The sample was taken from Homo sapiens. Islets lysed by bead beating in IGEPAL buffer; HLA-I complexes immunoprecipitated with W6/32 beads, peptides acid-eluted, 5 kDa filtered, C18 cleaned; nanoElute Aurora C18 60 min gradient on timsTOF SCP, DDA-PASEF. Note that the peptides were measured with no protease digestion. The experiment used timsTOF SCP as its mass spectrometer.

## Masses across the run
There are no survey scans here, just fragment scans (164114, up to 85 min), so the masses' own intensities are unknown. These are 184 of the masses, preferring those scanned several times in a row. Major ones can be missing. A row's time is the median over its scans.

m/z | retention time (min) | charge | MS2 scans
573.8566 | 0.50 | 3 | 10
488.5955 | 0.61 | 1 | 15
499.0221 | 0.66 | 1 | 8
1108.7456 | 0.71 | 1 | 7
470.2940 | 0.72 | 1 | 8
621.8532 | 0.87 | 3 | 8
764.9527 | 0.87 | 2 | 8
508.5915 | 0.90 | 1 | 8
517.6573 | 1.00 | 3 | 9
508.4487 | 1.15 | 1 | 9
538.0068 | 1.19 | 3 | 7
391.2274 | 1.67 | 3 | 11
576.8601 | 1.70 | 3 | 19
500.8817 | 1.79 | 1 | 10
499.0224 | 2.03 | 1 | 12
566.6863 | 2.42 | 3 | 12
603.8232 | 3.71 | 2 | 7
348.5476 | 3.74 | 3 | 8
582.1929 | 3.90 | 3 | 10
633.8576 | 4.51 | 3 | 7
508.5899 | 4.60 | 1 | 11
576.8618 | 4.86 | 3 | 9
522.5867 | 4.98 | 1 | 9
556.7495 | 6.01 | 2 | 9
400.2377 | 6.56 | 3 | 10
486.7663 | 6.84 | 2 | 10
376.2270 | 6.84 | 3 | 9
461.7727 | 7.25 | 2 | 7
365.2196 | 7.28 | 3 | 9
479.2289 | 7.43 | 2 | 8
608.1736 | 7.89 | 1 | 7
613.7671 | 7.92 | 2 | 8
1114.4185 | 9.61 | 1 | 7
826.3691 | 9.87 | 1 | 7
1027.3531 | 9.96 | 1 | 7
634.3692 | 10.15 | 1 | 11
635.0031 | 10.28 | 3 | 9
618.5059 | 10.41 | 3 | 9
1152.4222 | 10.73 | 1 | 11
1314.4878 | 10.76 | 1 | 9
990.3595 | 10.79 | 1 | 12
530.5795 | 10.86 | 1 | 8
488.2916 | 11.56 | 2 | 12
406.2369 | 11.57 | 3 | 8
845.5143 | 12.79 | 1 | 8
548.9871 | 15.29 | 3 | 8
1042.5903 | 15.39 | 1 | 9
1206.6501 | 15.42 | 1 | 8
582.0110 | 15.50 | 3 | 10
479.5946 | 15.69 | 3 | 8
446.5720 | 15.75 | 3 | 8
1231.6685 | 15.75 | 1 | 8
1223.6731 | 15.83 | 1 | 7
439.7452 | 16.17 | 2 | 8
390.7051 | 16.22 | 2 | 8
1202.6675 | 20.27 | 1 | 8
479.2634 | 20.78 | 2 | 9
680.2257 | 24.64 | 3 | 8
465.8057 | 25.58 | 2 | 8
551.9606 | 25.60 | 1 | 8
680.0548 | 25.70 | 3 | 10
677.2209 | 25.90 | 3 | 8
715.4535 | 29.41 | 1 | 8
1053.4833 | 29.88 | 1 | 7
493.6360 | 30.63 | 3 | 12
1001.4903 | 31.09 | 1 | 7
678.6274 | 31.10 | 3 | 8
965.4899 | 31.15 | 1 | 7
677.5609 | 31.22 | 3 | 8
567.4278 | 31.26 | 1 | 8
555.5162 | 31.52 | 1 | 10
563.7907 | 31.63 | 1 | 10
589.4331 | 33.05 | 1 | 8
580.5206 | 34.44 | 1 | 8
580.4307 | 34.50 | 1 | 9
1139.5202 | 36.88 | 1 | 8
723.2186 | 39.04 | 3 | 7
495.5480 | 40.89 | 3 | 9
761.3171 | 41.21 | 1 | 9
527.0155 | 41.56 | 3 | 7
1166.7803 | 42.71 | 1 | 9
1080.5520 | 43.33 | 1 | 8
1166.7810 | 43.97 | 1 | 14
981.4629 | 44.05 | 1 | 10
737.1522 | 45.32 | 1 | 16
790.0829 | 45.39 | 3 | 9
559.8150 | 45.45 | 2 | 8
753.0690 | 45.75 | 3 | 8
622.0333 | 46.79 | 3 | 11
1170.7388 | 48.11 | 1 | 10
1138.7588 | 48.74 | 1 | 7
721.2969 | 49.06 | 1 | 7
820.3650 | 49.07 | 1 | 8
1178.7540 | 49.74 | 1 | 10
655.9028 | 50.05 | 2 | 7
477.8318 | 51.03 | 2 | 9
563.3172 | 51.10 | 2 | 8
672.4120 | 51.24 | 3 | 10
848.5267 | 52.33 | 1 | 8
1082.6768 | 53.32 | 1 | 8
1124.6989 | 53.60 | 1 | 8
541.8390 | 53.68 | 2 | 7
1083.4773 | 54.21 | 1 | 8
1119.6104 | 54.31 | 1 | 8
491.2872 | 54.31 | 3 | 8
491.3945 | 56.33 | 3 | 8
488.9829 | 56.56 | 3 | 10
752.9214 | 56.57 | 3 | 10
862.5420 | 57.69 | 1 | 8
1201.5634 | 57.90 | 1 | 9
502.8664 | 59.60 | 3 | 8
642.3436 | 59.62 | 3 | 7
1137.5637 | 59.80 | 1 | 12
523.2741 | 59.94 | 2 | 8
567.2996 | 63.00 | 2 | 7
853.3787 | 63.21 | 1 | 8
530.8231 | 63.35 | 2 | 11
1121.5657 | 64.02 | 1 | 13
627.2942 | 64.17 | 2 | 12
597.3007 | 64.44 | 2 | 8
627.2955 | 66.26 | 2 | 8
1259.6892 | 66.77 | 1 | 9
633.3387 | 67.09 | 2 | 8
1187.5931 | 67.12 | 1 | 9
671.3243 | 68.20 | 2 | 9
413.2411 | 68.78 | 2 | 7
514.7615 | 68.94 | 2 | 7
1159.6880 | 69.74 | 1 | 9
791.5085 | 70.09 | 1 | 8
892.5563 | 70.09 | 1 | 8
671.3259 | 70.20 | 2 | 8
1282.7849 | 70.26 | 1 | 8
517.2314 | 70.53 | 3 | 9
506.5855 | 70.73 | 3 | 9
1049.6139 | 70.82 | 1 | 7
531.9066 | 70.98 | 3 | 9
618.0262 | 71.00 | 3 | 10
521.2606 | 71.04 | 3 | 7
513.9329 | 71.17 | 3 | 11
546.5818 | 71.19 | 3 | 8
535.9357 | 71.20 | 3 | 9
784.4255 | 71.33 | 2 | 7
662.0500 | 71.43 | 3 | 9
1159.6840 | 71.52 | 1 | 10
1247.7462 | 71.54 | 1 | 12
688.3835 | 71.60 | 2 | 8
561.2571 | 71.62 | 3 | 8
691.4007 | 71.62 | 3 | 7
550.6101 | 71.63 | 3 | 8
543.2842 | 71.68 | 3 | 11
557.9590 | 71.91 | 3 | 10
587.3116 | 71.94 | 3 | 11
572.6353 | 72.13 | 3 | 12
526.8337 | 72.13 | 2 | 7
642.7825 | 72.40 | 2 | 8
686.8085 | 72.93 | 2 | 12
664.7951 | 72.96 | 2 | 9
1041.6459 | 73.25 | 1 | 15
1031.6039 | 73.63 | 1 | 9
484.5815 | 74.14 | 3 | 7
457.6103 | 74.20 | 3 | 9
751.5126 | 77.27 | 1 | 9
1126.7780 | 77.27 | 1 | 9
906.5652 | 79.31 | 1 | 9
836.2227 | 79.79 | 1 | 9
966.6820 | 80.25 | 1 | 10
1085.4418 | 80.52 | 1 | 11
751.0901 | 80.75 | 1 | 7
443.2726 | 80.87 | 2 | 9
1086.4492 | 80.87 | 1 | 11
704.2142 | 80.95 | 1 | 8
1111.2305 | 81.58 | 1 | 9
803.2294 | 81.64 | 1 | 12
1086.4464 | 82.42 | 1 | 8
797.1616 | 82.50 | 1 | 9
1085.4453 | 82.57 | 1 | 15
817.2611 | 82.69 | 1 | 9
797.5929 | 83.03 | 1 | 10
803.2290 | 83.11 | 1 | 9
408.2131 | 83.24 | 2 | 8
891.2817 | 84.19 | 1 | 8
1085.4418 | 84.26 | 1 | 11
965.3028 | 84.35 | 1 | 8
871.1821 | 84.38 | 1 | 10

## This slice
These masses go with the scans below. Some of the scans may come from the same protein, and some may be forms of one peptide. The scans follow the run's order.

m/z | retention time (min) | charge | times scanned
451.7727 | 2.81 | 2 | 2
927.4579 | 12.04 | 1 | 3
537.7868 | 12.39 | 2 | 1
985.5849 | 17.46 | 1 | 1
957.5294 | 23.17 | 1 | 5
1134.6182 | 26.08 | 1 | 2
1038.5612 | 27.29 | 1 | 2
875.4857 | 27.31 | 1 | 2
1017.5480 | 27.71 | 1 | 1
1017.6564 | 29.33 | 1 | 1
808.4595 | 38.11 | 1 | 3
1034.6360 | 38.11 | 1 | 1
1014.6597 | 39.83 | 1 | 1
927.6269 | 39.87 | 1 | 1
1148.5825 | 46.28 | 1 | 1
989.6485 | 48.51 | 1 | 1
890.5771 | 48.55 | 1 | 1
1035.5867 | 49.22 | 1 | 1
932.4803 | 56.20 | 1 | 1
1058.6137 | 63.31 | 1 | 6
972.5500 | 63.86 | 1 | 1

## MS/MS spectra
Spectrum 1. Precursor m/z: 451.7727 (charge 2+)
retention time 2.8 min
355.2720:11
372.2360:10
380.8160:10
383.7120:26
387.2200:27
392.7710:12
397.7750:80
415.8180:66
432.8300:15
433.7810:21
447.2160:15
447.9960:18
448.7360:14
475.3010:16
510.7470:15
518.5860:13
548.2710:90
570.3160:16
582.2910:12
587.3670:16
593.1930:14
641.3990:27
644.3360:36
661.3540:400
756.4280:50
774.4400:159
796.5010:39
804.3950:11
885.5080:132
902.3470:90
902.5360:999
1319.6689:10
Ranked matches:
#1 KILTGGADK, 0.99
Marked peaks:
mz,ion
902.5360,prec
661.3540,y(7)
774.4400,y(8)
548.2710,y(6)
756.4280,b(8)
641.3990,b(7)
447.2160,y(5)
355.2720,b(3)

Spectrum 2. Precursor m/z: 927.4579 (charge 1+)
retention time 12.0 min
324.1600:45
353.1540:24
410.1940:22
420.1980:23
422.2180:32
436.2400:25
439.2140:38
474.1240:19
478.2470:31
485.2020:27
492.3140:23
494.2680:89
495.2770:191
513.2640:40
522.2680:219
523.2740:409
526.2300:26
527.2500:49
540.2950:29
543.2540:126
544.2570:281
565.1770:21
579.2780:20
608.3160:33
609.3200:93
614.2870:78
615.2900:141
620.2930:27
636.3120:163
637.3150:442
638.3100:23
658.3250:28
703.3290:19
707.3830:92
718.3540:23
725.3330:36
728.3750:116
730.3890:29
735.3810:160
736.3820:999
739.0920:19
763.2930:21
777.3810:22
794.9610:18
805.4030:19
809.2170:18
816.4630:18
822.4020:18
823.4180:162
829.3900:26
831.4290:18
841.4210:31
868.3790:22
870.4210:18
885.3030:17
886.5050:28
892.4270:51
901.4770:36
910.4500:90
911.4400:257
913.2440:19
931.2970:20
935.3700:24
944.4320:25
Ranked matches:
#1 AEIAHNVSS, 0.99
Marked peaks:
mz,ion
522.2680,b(5)
636.3120,b(6)
735.3810,b(7)
543.2540,y(5)
707.3830,a(7)
494.2680,a(5)
614.2870,y(6)
608.3160,a(6)
526.2300,y(5)-NH3
718.3540,b(7)-NH3

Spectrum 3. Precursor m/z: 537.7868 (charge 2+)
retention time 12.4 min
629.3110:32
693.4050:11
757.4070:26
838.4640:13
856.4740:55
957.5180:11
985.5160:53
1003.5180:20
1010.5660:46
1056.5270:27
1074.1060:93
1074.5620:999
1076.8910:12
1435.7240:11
Ranked matches:
#1 REM[Oxidation]PVKVEA, 0.90
Marked peaks:
mz,ion
1074.5620,prec
856.4740,b(7)
985.5160,b(8)
629.3110,b(5)
757.4070,b(6)
838.4640,b(7)-H2O
957.5180,a(8)
693.4050,b(6)-CH4SO

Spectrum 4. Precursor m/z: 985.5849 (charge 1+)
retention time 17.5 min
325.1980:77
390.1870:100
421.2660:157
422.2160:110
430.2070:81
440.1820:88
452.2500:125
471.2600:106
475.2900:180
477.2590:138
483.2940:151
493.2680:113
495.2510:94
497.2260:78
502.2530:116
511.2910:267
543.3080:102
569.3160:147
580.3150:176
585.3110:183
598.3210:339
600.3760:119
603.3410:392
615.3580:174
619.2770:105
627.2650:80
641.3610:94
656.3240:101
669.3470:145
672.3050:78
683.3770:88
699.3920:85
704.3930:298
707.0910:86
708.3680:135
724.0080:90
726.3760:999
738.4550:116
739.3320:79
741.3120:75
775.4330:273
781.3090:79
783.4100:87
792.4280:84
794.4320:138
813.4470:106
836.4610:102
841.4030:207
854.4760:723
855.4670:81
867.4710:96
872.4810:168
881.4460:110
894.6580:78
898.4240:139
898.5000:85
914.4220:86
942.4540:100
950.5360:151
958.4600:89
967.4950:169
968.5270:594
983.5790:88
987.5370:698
Ranked matches:
#1 IPATQSQKI, 0.99
Marked peaks:
mz,ion
726.3760,b(7)
854.4760,b(8)
968.5270,prec-NH3
603.3410,y(5)
598.3210,b(6)
704.3930,y(6)
775.4330,y(7)
511.2910,b(5)
475.2900,y(4)
580.3150,b(6)-H2O
872.4810,y(8)
483.2940,a(5)
708.3680,b(7)-H2O
493.2680,b(5)-H2O
836.4610,b(8)-H2O
855.4670,y(8)-NH3

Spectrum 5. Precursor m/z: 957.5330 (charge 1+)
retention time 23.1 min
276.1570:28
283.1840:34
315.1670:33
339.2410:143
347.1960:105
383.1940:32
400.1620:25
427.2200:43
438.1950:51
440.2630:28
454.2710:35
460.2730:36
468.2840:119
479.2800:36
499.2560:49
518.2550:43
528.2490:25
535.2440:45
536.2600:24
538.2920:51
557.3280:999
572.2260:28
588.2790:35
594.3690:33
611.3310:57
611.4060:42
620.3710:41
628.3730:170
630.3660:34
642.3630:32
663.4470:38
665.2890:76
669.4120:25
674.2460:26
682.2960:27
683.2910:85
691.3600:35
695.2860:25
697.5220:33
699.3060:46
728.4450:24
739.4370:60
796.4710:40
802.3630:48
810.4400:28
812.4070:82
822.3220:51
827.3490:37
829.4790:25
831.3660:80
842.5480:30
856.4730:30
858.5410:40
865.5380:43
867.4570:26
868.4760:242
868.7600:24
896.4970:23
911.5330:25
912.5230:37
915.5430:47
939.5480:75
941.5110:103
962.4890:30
Ranked matches:
#1 TEVAPLKEA, 0.99
Marked peaks:
mz,ion
557.3280,y(5)
868.4760,b(8)
628.3730,y(6)
339.2410,internal PLK
468.2840,internal PLKE
347.1960,y(3)
739.4370,b(7)
611.3310,b(6)
460.2730,y(4)
383.1940,b(4)-H2O
856.4730,y(8)

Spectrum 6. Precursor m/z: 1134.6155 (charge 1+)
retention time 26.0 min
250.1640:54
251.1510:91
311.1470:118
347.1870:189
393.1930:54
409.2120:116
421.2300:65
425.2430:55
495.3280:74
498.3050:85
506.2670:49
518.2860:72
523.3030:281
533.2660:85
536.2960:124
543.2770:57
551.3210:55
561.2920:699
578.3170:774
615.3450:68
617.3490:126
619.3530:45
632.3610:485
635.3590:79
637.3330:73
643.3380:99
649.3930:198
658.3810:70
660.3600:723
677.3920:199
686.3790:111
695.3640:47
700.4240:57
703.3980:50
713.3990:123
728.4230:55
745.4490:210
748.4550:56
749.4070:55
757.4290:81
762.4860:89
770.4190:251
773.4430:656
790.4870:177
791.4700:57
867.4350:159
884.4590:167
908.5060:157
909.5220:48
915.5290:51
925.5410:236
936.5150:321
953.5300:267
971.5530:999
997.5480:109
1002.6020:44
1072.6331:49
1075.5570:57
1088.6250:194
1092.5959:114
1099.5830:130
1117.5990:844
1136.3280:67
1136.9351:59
Ranked matches:
#1 HINGRVLYY, 0.99
Marked peaks:
mz,ion
578.3170,b(5)
660.3600,b(6)-NH3
561.2920,b(5)-NH3
773.4430,b(7)-NH3
936.5150,b(8)-NH3
953.5300,b(8)
770.4190,y(6)
925.5410,a(8)
677.3920,b(6)
649.3930,a(6)
884.4590,y(7)
867.4350,y(7)-NH3
713.3990,y(5)
997.5480,y(8)
251.1510,b(2)

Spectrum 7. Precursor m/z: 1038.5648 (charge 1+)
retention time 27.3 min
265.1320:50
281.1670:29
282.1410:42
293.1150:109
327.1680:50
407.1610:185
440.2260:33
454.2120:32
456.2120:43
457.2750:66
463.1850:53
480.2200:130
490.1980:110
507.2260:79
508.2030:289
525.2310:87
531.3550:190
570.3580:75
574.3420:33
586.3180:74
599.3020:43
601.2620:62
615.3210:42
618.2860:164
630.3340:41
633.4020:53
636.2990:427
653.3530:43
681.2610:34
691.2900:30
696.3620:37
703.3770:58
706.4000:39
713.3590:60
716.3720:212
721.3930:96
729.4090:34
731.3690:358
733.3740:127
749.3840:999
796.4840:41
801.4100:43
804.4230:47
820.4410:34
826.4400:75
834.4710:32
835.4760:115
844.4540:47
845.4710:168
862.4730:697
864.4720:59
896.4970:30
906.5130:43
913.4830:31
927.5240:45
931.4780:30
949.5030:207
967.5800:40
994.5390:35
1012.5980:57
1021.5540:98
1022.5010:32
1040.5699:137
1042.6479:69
Ranked matches:
#1 YENTKLLSA, 0.99
Marked peaks:
mz,ion
749.3840,b(6)
862.4730,b(7)
636.2990,b(5)
731.3690,b(6)-H2O
508.2030,b(4)
949.5030,b(8)
531.3550,y(5)
407.1610,b(3)
618.2860,b(5)-H2O
490.1980,b(4)-H2O
293.1150,b(2)
721.3930,a(6)
457.2750,internal NTKL
844.4540,b(7)-H2O
729.4090,y(7)-NH3
834.4710,a(7)
931.4780,b(8)-H2O

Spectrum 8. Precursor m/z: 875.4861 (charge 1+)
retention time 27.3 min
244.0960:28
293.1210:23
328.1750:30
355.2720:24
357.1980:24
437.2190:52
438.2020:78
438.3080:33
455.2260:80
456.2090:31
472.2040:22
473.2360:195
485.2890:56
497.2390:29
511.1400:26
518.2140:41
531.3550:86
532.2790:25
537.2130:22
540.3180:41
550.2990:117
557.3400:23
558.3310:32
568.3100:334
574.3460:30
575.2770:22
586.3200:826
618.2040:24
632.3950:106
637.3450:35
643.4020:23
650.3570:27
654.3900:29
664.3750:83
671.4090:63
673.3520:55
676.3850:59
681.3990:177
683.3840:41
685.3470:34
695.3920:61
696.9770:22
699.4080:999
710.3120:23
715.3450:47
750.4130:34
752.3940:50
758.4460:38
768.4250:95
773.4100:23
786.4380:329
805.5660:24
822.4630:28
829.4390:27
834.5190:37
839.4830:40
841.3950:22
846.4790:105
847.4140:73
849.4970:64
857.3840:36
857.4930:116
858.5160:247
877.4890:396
Against scan 7, the neutral mass is about 163.08 Da lighter. Recurring here: scan 7's y(5). Shifted by that mass: that scan's b(7) to 699.4080 (b(6) here), b(8) to 786.4380 (b(7) here).
Ranked matches:
#1 ENTKLLSA, 0.95
Marked peaks:
mz,ion
699.4080,b(6)
586.3200,b(5)
568.3100,b(5)-H2O
786.4380,b(7)
473.2360,b(4)
681.3990,b(6)-H2O
857.4930,prec-H2O
632.3950,y(6)
768.4250,b(7)-H2O
531.3550,y(5)
455.2260,b(4)-H2O
671.4090,a(6)
758.4460,a(7)
558.3310,a(5)
456.2090,b(4)-NH3
244.0960,b(2)
355.2720,internal KLL

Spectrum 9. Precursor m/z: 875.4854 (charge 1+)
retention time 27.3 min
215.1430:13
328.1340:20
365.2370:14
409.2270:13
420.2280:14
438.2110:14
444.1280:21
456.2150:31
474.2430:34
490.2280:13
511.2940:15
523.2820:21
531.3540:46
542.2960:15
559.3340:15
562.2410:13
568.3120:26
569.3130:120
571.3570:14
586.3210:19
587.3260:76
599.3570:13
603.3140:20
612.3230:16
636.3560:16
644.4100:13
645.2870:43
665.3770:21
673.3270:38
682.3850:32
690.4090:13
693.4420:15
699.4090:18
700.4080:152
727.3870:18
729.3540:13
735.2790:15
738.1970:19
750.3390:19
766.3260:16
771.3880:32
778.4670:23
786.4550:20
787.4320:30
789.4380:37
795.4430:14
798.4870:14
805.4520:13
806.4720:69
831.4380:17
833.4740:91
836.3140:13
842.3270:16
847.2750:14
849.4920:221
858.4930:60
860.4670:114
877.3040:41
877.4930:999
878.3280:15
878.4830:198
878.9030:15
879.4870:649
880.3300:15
The same precursor as scan 8 and at about the same time. Recurring here: scan 8's b(5), b(6), b(7) and y(5).
Ranked matches:
#1 ENTKLLSA, 0.90
Marked peaks:
mz,ion
569.3130,b(5)-NH3
531.3540,y(5)
682.3850,b(6)-NH3
456.2150,b(4)-NH3
568.3120,b(5)-H2O
786.4550,b(7)
586.3210,b(5)
699.4090,b(6)

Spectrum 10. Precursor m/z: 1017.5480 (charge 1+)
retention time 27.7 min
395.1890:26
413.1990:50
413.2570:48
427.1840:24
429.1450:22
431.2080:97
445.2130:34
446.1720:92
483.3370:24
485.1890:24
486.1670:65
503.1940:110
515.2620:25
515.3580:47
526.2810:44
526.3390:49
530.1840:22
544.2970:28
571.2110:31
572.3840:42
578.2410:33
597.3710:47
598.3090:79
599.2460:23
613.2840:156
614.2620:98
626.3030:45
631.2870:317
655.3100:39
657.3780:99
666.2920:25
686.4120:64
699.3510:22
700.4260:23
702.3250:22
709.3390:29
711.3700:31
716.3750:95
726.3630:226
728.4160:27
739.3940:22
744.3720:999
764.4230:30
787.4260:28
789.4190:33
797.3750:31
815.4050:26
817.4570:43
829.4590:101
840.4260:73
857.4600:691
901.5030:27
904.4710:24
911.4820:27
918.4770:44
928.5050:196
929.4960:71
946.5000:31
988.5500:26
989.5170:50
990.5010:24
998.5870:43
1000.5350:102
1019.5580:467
Ranked matches:
#1 AEMNGKLIAA, 0.99
Marked peaks:
mz,ion
744.3720,b(7)
857.4600,b(8)
631.2870,b(6)
726.3630,b(7)-H2O
928.5050,b(9)
613.2840,b(6)-H2O
503.1940,b(5)
1000.5350,prec-NH3
829.4590,a(8)
614.2620,b(6)-NH3
431.2080,internal MNGK
716.3750,a(7)
446.1720,b(4)
840.4260,b(8)-NH3
929.4960,y(9)-NH3
486.1670,b(5)-NH3
686.4120,y(7)
413.2570,internal NGKL
515.3580,y(5)
817.4570,y(8)
572.3840,y(6)
946.5000,y(9)
911.4820,b(9)-NH3
485.1890,b(5)-H2O

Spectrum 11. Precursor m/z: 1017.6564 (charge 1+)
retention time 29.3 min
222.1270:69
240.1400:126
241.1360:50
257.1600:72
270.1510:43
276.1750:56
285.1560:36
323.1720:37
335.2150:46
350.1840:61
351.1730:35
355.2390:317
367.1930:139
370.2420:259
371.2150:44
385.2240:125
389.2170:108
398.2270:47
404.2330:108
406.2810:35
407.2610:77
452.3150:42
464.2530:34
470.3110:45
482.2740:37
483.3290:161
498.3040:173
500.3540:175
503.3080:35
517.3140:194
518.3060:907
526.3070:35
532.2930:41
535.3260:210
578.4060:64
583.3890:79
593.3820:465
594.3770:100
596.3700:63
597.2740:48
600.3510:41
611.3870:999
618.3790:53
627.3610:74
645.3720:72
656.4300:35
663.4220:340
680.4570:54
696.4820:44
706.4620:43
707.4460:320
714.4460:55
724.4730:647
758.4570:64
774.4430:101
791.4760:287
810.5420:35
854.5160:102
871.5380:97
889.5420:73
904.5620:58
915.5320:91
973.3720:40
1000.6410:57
Ranked matches:
#1 LIQKQIFK, 0.99
Marked peaks:
mz,ion
611.3870,b(5)
518.3060,y(4)-NH3
724.4730,b(6)
593.3820,b(5)-H2O
663.4220,y(5)
707.4460,b(6)-NH3
355.2390,b(3)
791.4760,y(6)
370.2420,internal IQK
535.3260,y(4)
517.3140,y(4)-H2O
498.3040,internal IQKQ
483.3290,b(4)
385.2240,internal QKQ
389.2170,internal QIF
854.5160,b(7)-NH3
774.4430,y(6)-NH3
594.3770,b(5)-H2O isotope
871.5380,b(7)
583.3890,a(5)
407.2610,y(3)
257.1600,internal QK
904.5620,y(7)
276.1750,y(2)-H2O
696.4820,a(6)
706.4620,b(6)-H2O

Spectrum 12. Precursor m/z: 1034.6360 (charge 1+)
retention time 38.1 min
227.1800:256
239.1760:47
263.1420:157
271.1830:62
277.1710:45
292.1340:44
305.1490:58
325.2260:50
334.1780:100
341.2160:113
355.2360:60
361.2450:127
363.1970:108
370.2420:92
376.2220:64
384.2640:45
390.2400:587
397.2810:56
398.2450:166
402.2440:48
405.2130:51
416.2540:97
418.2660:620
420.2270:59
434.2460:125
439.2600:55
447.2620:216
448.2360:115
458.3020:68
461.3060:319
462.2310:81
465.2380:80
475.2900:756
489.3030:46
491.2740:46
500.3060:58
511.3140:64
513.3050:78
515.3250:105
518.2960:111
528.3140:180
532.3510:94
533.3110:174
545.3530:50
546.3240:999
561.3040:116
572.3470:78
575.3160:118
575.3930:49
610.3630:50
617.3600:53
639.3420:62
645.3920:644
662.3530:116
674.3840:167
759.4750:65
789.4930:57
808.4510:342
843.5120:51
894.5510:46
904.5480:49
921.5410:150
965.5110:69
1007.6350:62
Ranked matches:
#1 LIYVAGGLTK, 0.99
Marked peaks:
mz,ion
546.3240,y(6)
475.2900,y(5)
645.3920,y(7)
418.2660,y(4)
390.2400,b(3)
808.4510,y(8)
461.3060,a(4)
227.1800,b(2)
447.2620,internal IYVA
528.3140,y(6)-H2O
674.3840,b(7)
263.1420,internal YV
921.5410,y(9)
361.2450,y(3)
334.1780,internal YVA
376.2220,internal IYV
617.3600,b(6)
489.3030,b(4)

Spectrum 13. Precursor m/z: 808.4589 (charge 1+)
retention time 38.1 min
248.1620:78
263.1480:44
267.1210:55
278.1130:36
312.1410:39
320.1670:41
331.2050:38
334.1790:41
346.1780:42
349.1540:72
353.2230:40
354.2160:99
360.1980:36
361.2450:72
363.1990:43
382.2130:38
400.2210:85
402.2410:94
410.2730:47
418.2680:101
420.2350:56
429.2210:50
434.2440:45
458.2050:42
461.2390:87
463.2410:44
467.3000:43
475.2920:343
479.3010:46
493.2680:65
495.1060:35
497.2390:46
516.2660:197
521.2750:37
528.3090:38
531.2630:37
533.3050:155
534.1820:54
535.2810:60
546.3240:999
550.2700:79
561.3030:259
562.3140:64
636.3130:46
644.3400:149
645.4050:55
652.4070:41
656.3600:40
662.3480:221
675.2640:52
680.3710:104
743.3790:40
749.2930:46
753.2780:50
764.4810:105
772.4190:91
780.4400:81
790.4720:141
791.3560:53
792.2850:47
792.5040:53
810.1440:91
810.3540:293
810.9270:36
Compared with scan 12, the neutral mass is about 226.18 Da lighter. Recurring here: scan 12's y(3), y(4), y(5), y(6) and y(7).
Ranked matches:
#1 YVAGGLTK, 0.99
Marked peaks:
mz,ion
546.3240,y(6)
475.2920,y(5)
561.3030,b(6)
662.3480,b(7)
533.3050,a(6)
644.3400,b(7)-H2O
790.4720,prec-H2O
418.2680,y(4)
248.1620,y(2)
361.2450,y(3)
562.3140,b(6) isotope
645.4050,y(7)
263.1480,b(2)
334.1790,b(3)
528.3090,y(6)-H2O

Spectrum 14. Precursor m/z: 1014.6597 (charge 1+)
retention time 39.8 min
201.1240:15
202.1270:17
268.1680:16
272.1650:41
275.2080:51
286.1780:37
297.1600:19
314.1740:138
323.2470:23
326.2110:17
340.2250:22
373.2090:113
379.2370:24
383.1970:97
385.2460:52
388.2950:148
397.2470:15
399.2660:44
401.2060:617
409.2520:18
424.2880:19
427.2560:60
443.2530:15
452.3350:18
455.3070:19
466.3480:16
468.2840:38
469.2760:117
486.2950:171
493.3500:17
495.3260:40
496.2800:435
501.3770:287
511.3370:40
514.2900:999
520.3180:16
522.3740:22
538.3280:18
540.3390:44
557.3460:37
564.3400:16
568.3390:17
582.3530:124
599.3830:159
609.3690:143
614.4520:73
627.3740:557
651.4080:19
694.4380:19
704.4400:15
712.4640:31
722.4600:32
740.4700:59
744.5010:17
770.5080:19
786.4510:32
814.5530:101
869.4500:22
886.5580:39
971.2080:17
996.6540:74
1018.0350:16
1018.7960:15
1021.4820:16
Ranked matches:
#1 SLAEILLKK, 0.99
Marked peaks:
mz,ion
514.2900,b(5)
401.2060,b(4)
627.3740,b(6)
496.2800,b(5)-H2O
501.3770,y(4)
486.2950,a(5)
599.3830,a(6)
388.2950,y(3)
609.3690,b(6)-H2O
314.1740,internal LAE
373.2090,a(4)
814.5530,y(7)
383.1970,b(4)-H2O
996.6540,prec-H2O
614.4520,y(5)
427.2560,internal LAEI
740.4700,b(7)
275.2080,y(2)
272.1650,b(3)
722.4600,b(7)-H2O
712.4640,a(7)
201.1240,b(2)

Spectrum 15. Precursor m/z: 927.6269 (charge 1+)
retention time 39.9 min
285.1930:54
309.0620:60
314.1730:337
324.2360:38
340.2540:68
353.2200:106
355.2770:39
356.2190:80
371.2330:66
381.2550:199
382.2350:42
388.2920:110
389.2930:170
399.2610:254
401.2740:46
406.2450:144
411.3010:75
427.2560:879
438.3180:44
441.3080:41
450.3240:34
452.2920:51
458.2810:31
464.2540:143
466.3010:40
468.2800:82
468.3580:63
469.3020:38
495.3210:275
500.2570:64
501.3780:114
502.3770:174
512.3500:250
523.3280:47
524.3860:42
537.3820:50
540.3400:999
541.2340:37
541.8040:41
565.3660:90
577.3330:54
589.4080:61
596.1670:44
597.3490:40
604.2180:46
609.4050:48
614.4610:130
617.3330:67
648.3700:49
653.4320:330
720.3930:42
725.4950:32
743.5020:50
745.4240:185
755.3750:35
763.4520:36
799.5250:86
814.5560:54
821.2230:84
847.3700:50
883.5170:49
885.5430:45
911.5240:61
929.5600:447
Against scan 14, the neutral mass is about 87.03 Da lighter. The peaks in common include that scan's y(3), y(4) and y(5). Shifted by that mass: that scan's b(4) to 314.1730 (b(3) here), b(5) to 427.2560 (b(4) here), b(6) to 540.3400 (b(5) here), b(7) to 653.4320 (b(6) here).
Ranked matches:
#1 LAEILLKK, 0.99
Marked peaks:
mz,ion
540.3400,b(5)
427.2560,b(4)
314.1730,b(3)
653.4320,b(6)
399.2610,a(4)
512.3500,a(5)
614.4610,y(5)
501.3780,y(4)
388.2920,y(3)
356.2190,internal EIL
468.3580,internal ILLK
743.5020,y(6)
355.2770,internal LLK
469.3020,internal EILL
725.4950,y(6)-H2O

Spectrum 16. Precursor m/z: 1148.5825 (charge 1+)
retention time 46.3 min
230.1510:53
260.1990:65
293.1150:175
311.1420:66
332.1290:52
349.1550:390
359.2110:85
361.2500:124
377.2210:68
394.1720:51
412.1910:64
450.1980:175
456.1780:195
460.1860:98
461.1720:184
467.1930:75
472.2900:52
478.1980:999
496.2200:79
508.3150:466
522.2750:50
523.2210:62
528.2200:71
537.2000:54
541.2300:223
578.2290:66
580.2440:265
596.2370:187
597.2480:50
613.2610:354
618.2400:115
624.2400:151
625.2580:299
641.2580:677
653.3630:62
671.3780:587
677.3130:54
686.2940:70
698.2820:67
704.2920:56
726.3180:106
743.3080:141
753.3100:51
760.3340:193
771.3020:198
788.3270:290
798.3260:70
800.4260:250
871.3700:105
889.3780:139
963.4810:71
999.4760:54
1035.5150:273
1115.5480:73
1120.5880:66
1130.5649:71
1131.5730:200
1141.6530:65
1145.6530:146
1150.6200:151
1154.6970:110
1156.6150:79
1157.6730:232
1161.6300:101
Ranked matches:
#1 NAYEYFTKI, 0.99
Marked peaks:
mz,ion
478.1980,b(4)
641.2580,b(5)
671.3780,y(5)
508.3150,y(4)
349.1550,b(3)
613.2610,a(5)
788.3270,b(6)
800.4260,y(6)
541.2300,internal EYFT
771.3020,b(6)-NH3
456.1780,internal YEY
760.3340,a(6)
461.1720,b(4)-NH3
450.1980,a(4)
293.1150,internal YE
624.2400,b(5)-NH3
889.3780,b(7)
361.2500,y(3)
871.3700,b(7)-H2O
460.1860,b(4)-H2O
359.2110,internal FTK-H2O
963.4810,y(7)
1130.5649,prec-H2O
377.2210,internal FTK
311.1420,internal YF
260.1990,y(2)
412.1910,internal YFT
653.3630,y(5)-H2O
999.4760,b(8)-H2O
230.1510,internal TK
394.1720,internal YFT-H2O

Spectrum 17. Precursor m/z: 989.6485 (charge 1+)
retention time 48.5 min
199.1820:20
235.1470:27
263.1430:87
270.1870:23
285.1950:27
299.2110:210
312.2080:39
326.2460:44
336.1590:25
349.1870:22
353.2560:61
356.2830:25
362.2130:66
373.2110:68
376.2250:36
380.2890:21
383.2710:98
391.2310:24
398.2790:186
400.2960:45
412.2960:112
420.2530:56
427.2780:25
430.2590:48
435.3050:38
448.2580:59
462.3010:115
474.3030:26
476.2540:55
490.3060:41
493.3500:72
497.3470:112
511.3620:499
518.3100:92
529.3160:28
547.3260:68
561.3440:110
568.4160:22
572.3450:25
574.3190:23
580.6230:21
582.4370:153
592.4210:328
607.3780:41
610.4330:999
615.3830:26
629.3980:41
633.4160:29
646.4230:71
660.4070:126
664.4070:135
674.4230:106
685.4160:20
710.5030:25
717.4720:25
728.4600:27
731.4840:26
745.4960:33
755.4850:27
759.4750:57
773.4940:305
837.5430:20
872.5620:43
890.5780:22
Ranked matches:
#1 VLLGKVYVV, 0.99
Marked peaks:
mz,ion
610.4330,b(6)
511.3620,b(5)
592.4210,b(6)-H2O
773.4940,b(7)
299.2110,internal LGK
398.2790,internal LGKV
582.4370,a(6)
664.4070,y(6)
412.2960,internal LLGK
383.2710,b(4)
263.1430,internal VY
493.3500,b(5)-H2O
362.2130,y(3)-H2O
448.2580,internal GKVY
326.2460,b(3)
872.5620,b(8)
607.3780,y(5)
490.3060,internal KVYV
745.4960,a(7)
285.1950,internal GKV
235.1470,internal VY-CO
755.4850,b(7)-H2O
391.2310,internal KVY
890.5780,y(8)

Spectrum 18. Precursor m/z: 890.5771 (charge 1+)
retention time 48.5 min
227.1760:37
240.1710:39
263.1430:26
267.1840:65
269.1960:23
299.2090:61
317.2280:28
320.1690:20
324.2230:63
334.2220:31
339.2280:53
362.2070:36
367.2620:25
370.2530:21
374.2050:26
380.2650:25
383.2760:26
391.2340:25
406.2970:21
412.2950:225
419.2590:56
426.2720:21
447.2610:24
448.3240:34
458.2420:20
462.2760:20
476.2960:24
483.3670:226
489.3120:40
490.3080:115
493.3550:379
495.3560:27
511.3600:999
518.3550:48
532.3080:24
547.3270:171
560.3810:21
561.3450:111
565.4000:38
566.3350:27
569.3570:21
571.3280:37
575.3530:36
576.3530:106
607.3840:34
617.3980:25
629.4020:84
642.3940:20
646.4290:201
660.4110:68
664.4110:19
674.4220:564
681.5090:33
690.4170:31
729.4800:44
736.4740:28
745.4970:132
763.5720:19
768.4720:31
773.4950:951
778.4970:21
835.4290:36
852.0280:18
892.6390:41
Compared with scan 17, the neutral mass is about 99.07 Da lighter. Shared peaks include that scan's y(5) and y(6). Shifted by that mass: that scan's b(3) to 227.1760 (b(2) here), b(5) to 412.2950 (b(4) here), b(6) to 511.3600 (b(5) here), b(7) to 674.4220 (b(6) here), b(8) to 773.4950 (b(7) here).
Ranked matches:
#1 LLGKVYVV, 0.99
Marked peaks:
mz,ion
511.3600,b(5)
773.4950,b(7)
674.4220,b(6)
493.3550,b(5)-H2O
483.3670,a(5)
412.2950,b(4)
646.4290,a(6)
745.4970,a(7)
490.3080,internal KVYV
299.2090,internal LGK
227.1760,b(2)
362.2070,y(3)-H2O
607.3840,y(5)
263.1430,internal VY
391.2340,internal KVY
664.4110,y(6)

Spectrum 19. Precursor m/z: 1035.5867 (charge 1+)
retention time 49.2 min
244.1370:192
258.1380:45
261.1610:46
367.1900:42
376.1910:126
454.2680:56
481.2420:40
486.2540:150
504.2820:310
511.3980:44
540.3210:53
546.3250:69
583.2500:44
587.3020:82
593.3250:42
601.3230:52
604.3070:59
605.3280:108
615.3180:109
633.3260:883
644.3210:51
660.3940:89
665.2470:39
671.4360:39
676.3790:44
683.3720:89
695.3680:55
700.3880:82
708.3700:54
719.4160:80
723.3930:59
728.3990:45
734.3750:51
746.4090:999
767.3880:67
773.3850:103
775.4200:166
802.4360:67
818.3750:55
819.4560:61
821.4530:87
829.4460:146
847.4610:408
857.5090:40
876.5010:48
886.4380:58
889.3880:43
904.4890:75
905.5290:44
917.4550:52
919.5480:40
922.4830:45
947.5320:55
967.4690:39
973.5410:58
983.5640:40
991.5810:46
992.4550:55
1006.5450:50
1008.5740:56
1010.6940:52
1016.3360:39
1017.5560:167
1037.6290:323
Ranked matches:
#1 FLDKELTGL, 0.99
Marked peaks:
mz,ion
746.4090,b(6)
633.3260,b(5)
847.4610,b(7)
504.2820,b(4)
1017.5560,prec-H2O
775.4200,y(7)
486.2540,internal LDKE
829.4460,b(7)-H2O
376.1910,b(3)
615.3180,b(5)-H2O
605.3280,a(5)
660.3940,y(6)
904.4890,b(8)
819.4560,a(7)
261.1610,b(2)
728.3990,b(6)-H2O

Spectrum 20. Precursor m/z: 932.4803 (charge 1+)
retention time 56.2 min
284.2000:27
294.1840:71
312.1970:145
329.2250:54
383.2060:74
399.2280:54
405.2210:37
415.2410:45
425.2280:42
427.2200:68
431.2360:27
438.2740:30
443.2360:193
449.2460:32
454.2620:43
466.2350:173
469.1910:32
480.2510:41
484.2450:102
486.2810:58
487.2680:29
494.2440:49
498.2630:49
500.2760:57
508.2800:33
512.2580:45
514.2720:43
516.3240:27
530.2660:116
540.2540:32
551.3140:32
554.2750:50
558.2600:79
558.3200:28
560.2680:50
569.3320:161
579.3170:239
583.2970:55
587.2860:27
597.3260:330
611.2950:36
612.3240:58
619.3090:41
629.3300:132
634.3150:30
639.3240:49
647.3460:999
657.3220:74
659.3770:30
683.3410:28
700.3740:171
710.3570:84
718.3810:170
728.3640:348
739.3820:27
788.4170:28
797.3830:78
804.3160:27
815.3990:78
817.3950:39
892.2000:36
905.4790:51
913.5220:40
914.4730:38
Ranked matches:
#1 DVAPTLMSV, 0.99
Marked peaks:
mz,ion
647.3460,y(6)
728.3640,b(7)
597.3260,b(6)
579.3170,b(6)-H2O
443.2360,internal PTLM
466.2350,b(5)-H2O
700.3740,y(7)-H2O
718.3810,y(7)
569.3320,a(6)
312.1970,internal PTL
629.3300,y(6)-H2O
530.2660,internal PTLMS
484.2450,b(5)
710.3570,b(7)-H2O
815.3990,b(8)
797.3830,b(8)-H2O
294.1840,internal PTL-H2O
914.4730,prec-H2O
449.2460,y(4)
431.2360,y(4)-H2O

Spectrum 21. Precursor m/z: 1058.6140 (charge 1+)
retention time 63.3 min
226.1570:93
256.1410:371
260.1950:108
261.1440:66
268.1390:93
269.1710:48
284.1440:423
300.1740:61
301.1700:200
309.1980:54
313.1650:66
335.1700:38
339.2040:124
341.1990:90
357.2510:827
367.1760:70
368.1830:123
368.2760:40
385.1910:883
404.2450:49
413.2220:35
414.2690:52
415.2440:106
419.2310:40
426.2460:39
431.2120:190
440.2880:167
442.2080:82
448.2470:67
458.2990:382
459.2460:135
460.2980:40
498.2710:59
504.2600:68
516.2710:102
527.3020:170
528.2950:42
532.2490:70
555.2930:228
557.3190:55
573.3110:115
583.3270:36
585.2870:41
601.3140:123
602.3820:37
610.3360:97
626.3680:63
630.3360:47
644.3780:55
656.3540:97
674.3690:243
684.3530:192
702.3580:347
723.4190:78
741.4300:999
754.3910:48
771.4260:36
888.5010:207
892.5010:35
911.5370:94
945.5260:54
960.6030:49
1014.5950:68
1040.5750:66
Ranked matches:
#1 GLFPWTPKL, 0.99
Marked peaks:
mz,ion
741.4300,y(6)
385.1910,internal PWT
357.2510,y(3)
284.1440,internal PW
458.2990,y(4)
256.1410,internal PW-CO
702.3580,b(6)
674.3690,a(6)
888.5010,y(7)
684.3530,b(6)-H2O
431.2120,internal FPW
440.2880,y(4)-H2O
601.3140,b(5)
573.3110,a(5)
260.1950,y(2)
610.3360,internal PWTPK
226.1570,internal PK
723.4190,y(6)-H2O
367.1760,internal PWT-H2O
532.2490,internal FPWT
626.3680,y(5)-H2O
644.3780,y(5)

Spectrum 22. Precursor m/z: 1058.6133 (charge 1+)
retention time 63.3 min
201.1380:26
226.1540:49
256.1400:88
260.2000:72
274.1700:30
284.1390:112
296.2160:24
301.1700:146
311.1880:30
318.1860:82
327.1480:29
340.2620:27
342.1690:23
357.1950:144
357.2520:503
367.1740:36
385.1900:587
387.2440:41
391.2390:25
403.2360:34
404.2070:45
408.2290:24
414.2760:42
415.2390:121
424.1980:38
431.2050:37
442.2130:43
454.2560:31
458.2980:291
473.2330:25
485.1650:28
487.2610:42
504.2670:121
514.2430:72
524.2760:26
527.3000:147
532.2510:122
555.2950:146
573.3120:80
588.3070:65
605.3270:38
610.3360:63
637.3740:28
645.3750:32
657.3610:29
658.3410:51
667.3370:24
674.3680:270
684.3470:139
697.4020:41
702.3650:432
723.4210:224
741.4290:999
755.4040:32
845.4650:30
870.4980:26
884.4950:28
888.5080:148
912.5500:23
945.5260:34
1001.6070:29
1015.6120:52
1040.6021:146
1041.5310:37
Same precursor as scan 21 and at about the same time. Recurring here: that scan's b(6), y(2), y(3), y(4), y(6) and y(7).
Ranked matches:
#1 GLFPWTPKL, 0.99
Marked peaks:
mz,ion
741.4290,y(6)
385.1900,internal PWT
357.2520,y(3)
702.3650,b(6)
458.2980,y(4)
674.3680,a(6)
723.4210,y(6)-H2O
888.5080,y(7)
1040.6021,prec-H2O
684.3470,b(6)-H2O
415.2390,b(4)
284.1390,internal PW
318.1860,b(3)
260.2000,y(2)
610.3360,internal PWTPK
226.1540,internal PK
387.2440,a(4)
1001.6070,y(8)
870.4980,y(7)-H2O

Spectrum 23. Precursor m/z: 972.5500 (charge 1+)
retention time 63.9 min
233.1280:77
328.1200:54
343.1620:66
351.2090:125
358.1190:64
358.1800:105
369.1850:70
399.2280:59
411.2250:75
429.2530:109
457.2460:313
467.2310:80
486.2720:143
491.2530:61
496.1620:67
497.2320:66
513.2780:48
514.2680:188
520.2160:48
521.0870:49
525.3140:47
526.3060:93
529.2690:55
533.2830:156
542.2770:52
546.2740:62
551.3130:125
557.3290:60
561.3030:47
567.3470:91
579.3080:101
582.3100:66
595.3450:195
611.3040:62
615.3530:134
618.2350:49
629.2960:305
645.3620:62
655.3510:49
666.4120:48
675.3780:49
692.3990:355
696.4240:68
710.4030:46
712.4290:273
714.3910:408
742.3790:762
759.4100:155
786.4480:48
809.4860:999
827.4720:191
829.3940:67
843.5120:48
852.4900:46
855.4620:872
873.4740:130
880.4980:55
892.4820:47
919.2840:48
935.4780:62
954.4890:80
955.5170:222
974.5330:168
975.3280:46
Ranked matches:
#1 YPPVGDLLV, 0.99
Marked peaks:
mz,ion
809.4860,y(8)
855.4620,b(8)
742.3790,b(7)
714.3910,a(7)
457.2460,b(4)
629.2960,b(6)
712.4290,y(7)
955.5170,prec-NH3
595.3450,internal PVGDLL
827.4720,a(8)
514.2680,b(5)
486.2720,a(5)
351.2090,internal PPVG
429.2530,a(4)
358.1800,b(3)
579.3080,internal PPVGDL
233.1280,a(2)
399.2280,internal GDLL

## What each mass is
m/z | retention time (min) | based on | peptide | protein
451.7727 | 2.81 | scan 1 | KILTGGADK | PRPF19
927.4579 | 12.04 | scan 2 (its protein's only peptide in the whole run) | AEIAHNVSS | RPL32 (rests on one peptide)
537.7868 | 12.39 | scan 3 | REM[Oxidation]PVKVEA | IPO7
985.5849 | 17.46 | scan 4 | IPATQSQKI | LAMB3
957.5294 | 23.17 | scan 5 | TEVAPLKEA | KLHL24
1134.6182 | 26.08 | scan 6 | HINGRVLYY | LAMB3
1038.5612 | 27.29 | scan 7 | YENTKLLSA | TSPAN8
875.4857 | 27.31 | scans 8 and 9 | ENTKLLSA | TSPAN8
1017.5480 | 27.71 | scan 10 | AEMNGKLIAA | IVNS1ABP
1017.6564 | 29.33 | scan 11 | LIQKQIFK | IPO7
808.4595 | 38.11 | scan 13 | YVAGGLTK | KLHL24
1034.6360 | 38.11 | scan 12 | LIYVAGGLTK | KLHL24
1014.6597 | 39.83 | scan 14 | SLAEILLKK | IPO7 (or a close relative)
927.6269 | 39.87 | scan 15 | LAEILLKK | IPO7 (or a close relative)
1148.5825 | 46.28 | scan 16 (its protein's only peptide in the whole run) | NAYEYFTKI | BAK1 (rests on one peptide)
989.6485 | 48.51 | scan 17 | VLLGKVYVV | KLHL24
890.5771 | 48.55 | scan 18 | LLGKVYVV | KLHL24
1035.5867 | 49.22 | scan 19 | FLDKELTGL | HMGCR
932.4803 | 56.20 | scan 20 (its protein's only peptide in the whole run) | DVAPTLMSV | CDH1 (rests on one peptide)
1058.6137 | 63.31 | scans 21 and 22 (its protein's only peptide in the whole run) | GLFPWTPKL | PATJ (rests on one peptide)
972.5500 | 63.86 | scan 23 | YPPVGDLLV | LAMB3

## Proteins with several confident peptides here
- Scans 3, 11, 14 and 15: 4 peptides of Importin-7 (IPO7, O95373). These scans cover residues 198-205, 438-446 and 509-517 of its 1038 residues. 2 of the peptides could also come from a close relative.
- Scans 4, 6 and 23: 3 peptides of Laminin subunit beta-3 (LAMB3, Q13751). These scans cover residues 27-35, 200-208 and 1160-1168 of its 1172 residues.
- Scans 5, 12, 13, 17 and 18: 5 peptides of Kelch-like protein 24 (KLHL24, Q6TFL4). These scans cover residues 404-412, 435-443 and 503-512 of its 600 residues.
- Scans 7, 8 and 9: 2 peptides of Tetraspanin-8 (TSPAN8, P19075). These scans cover residues 122-130 of its 237 residues.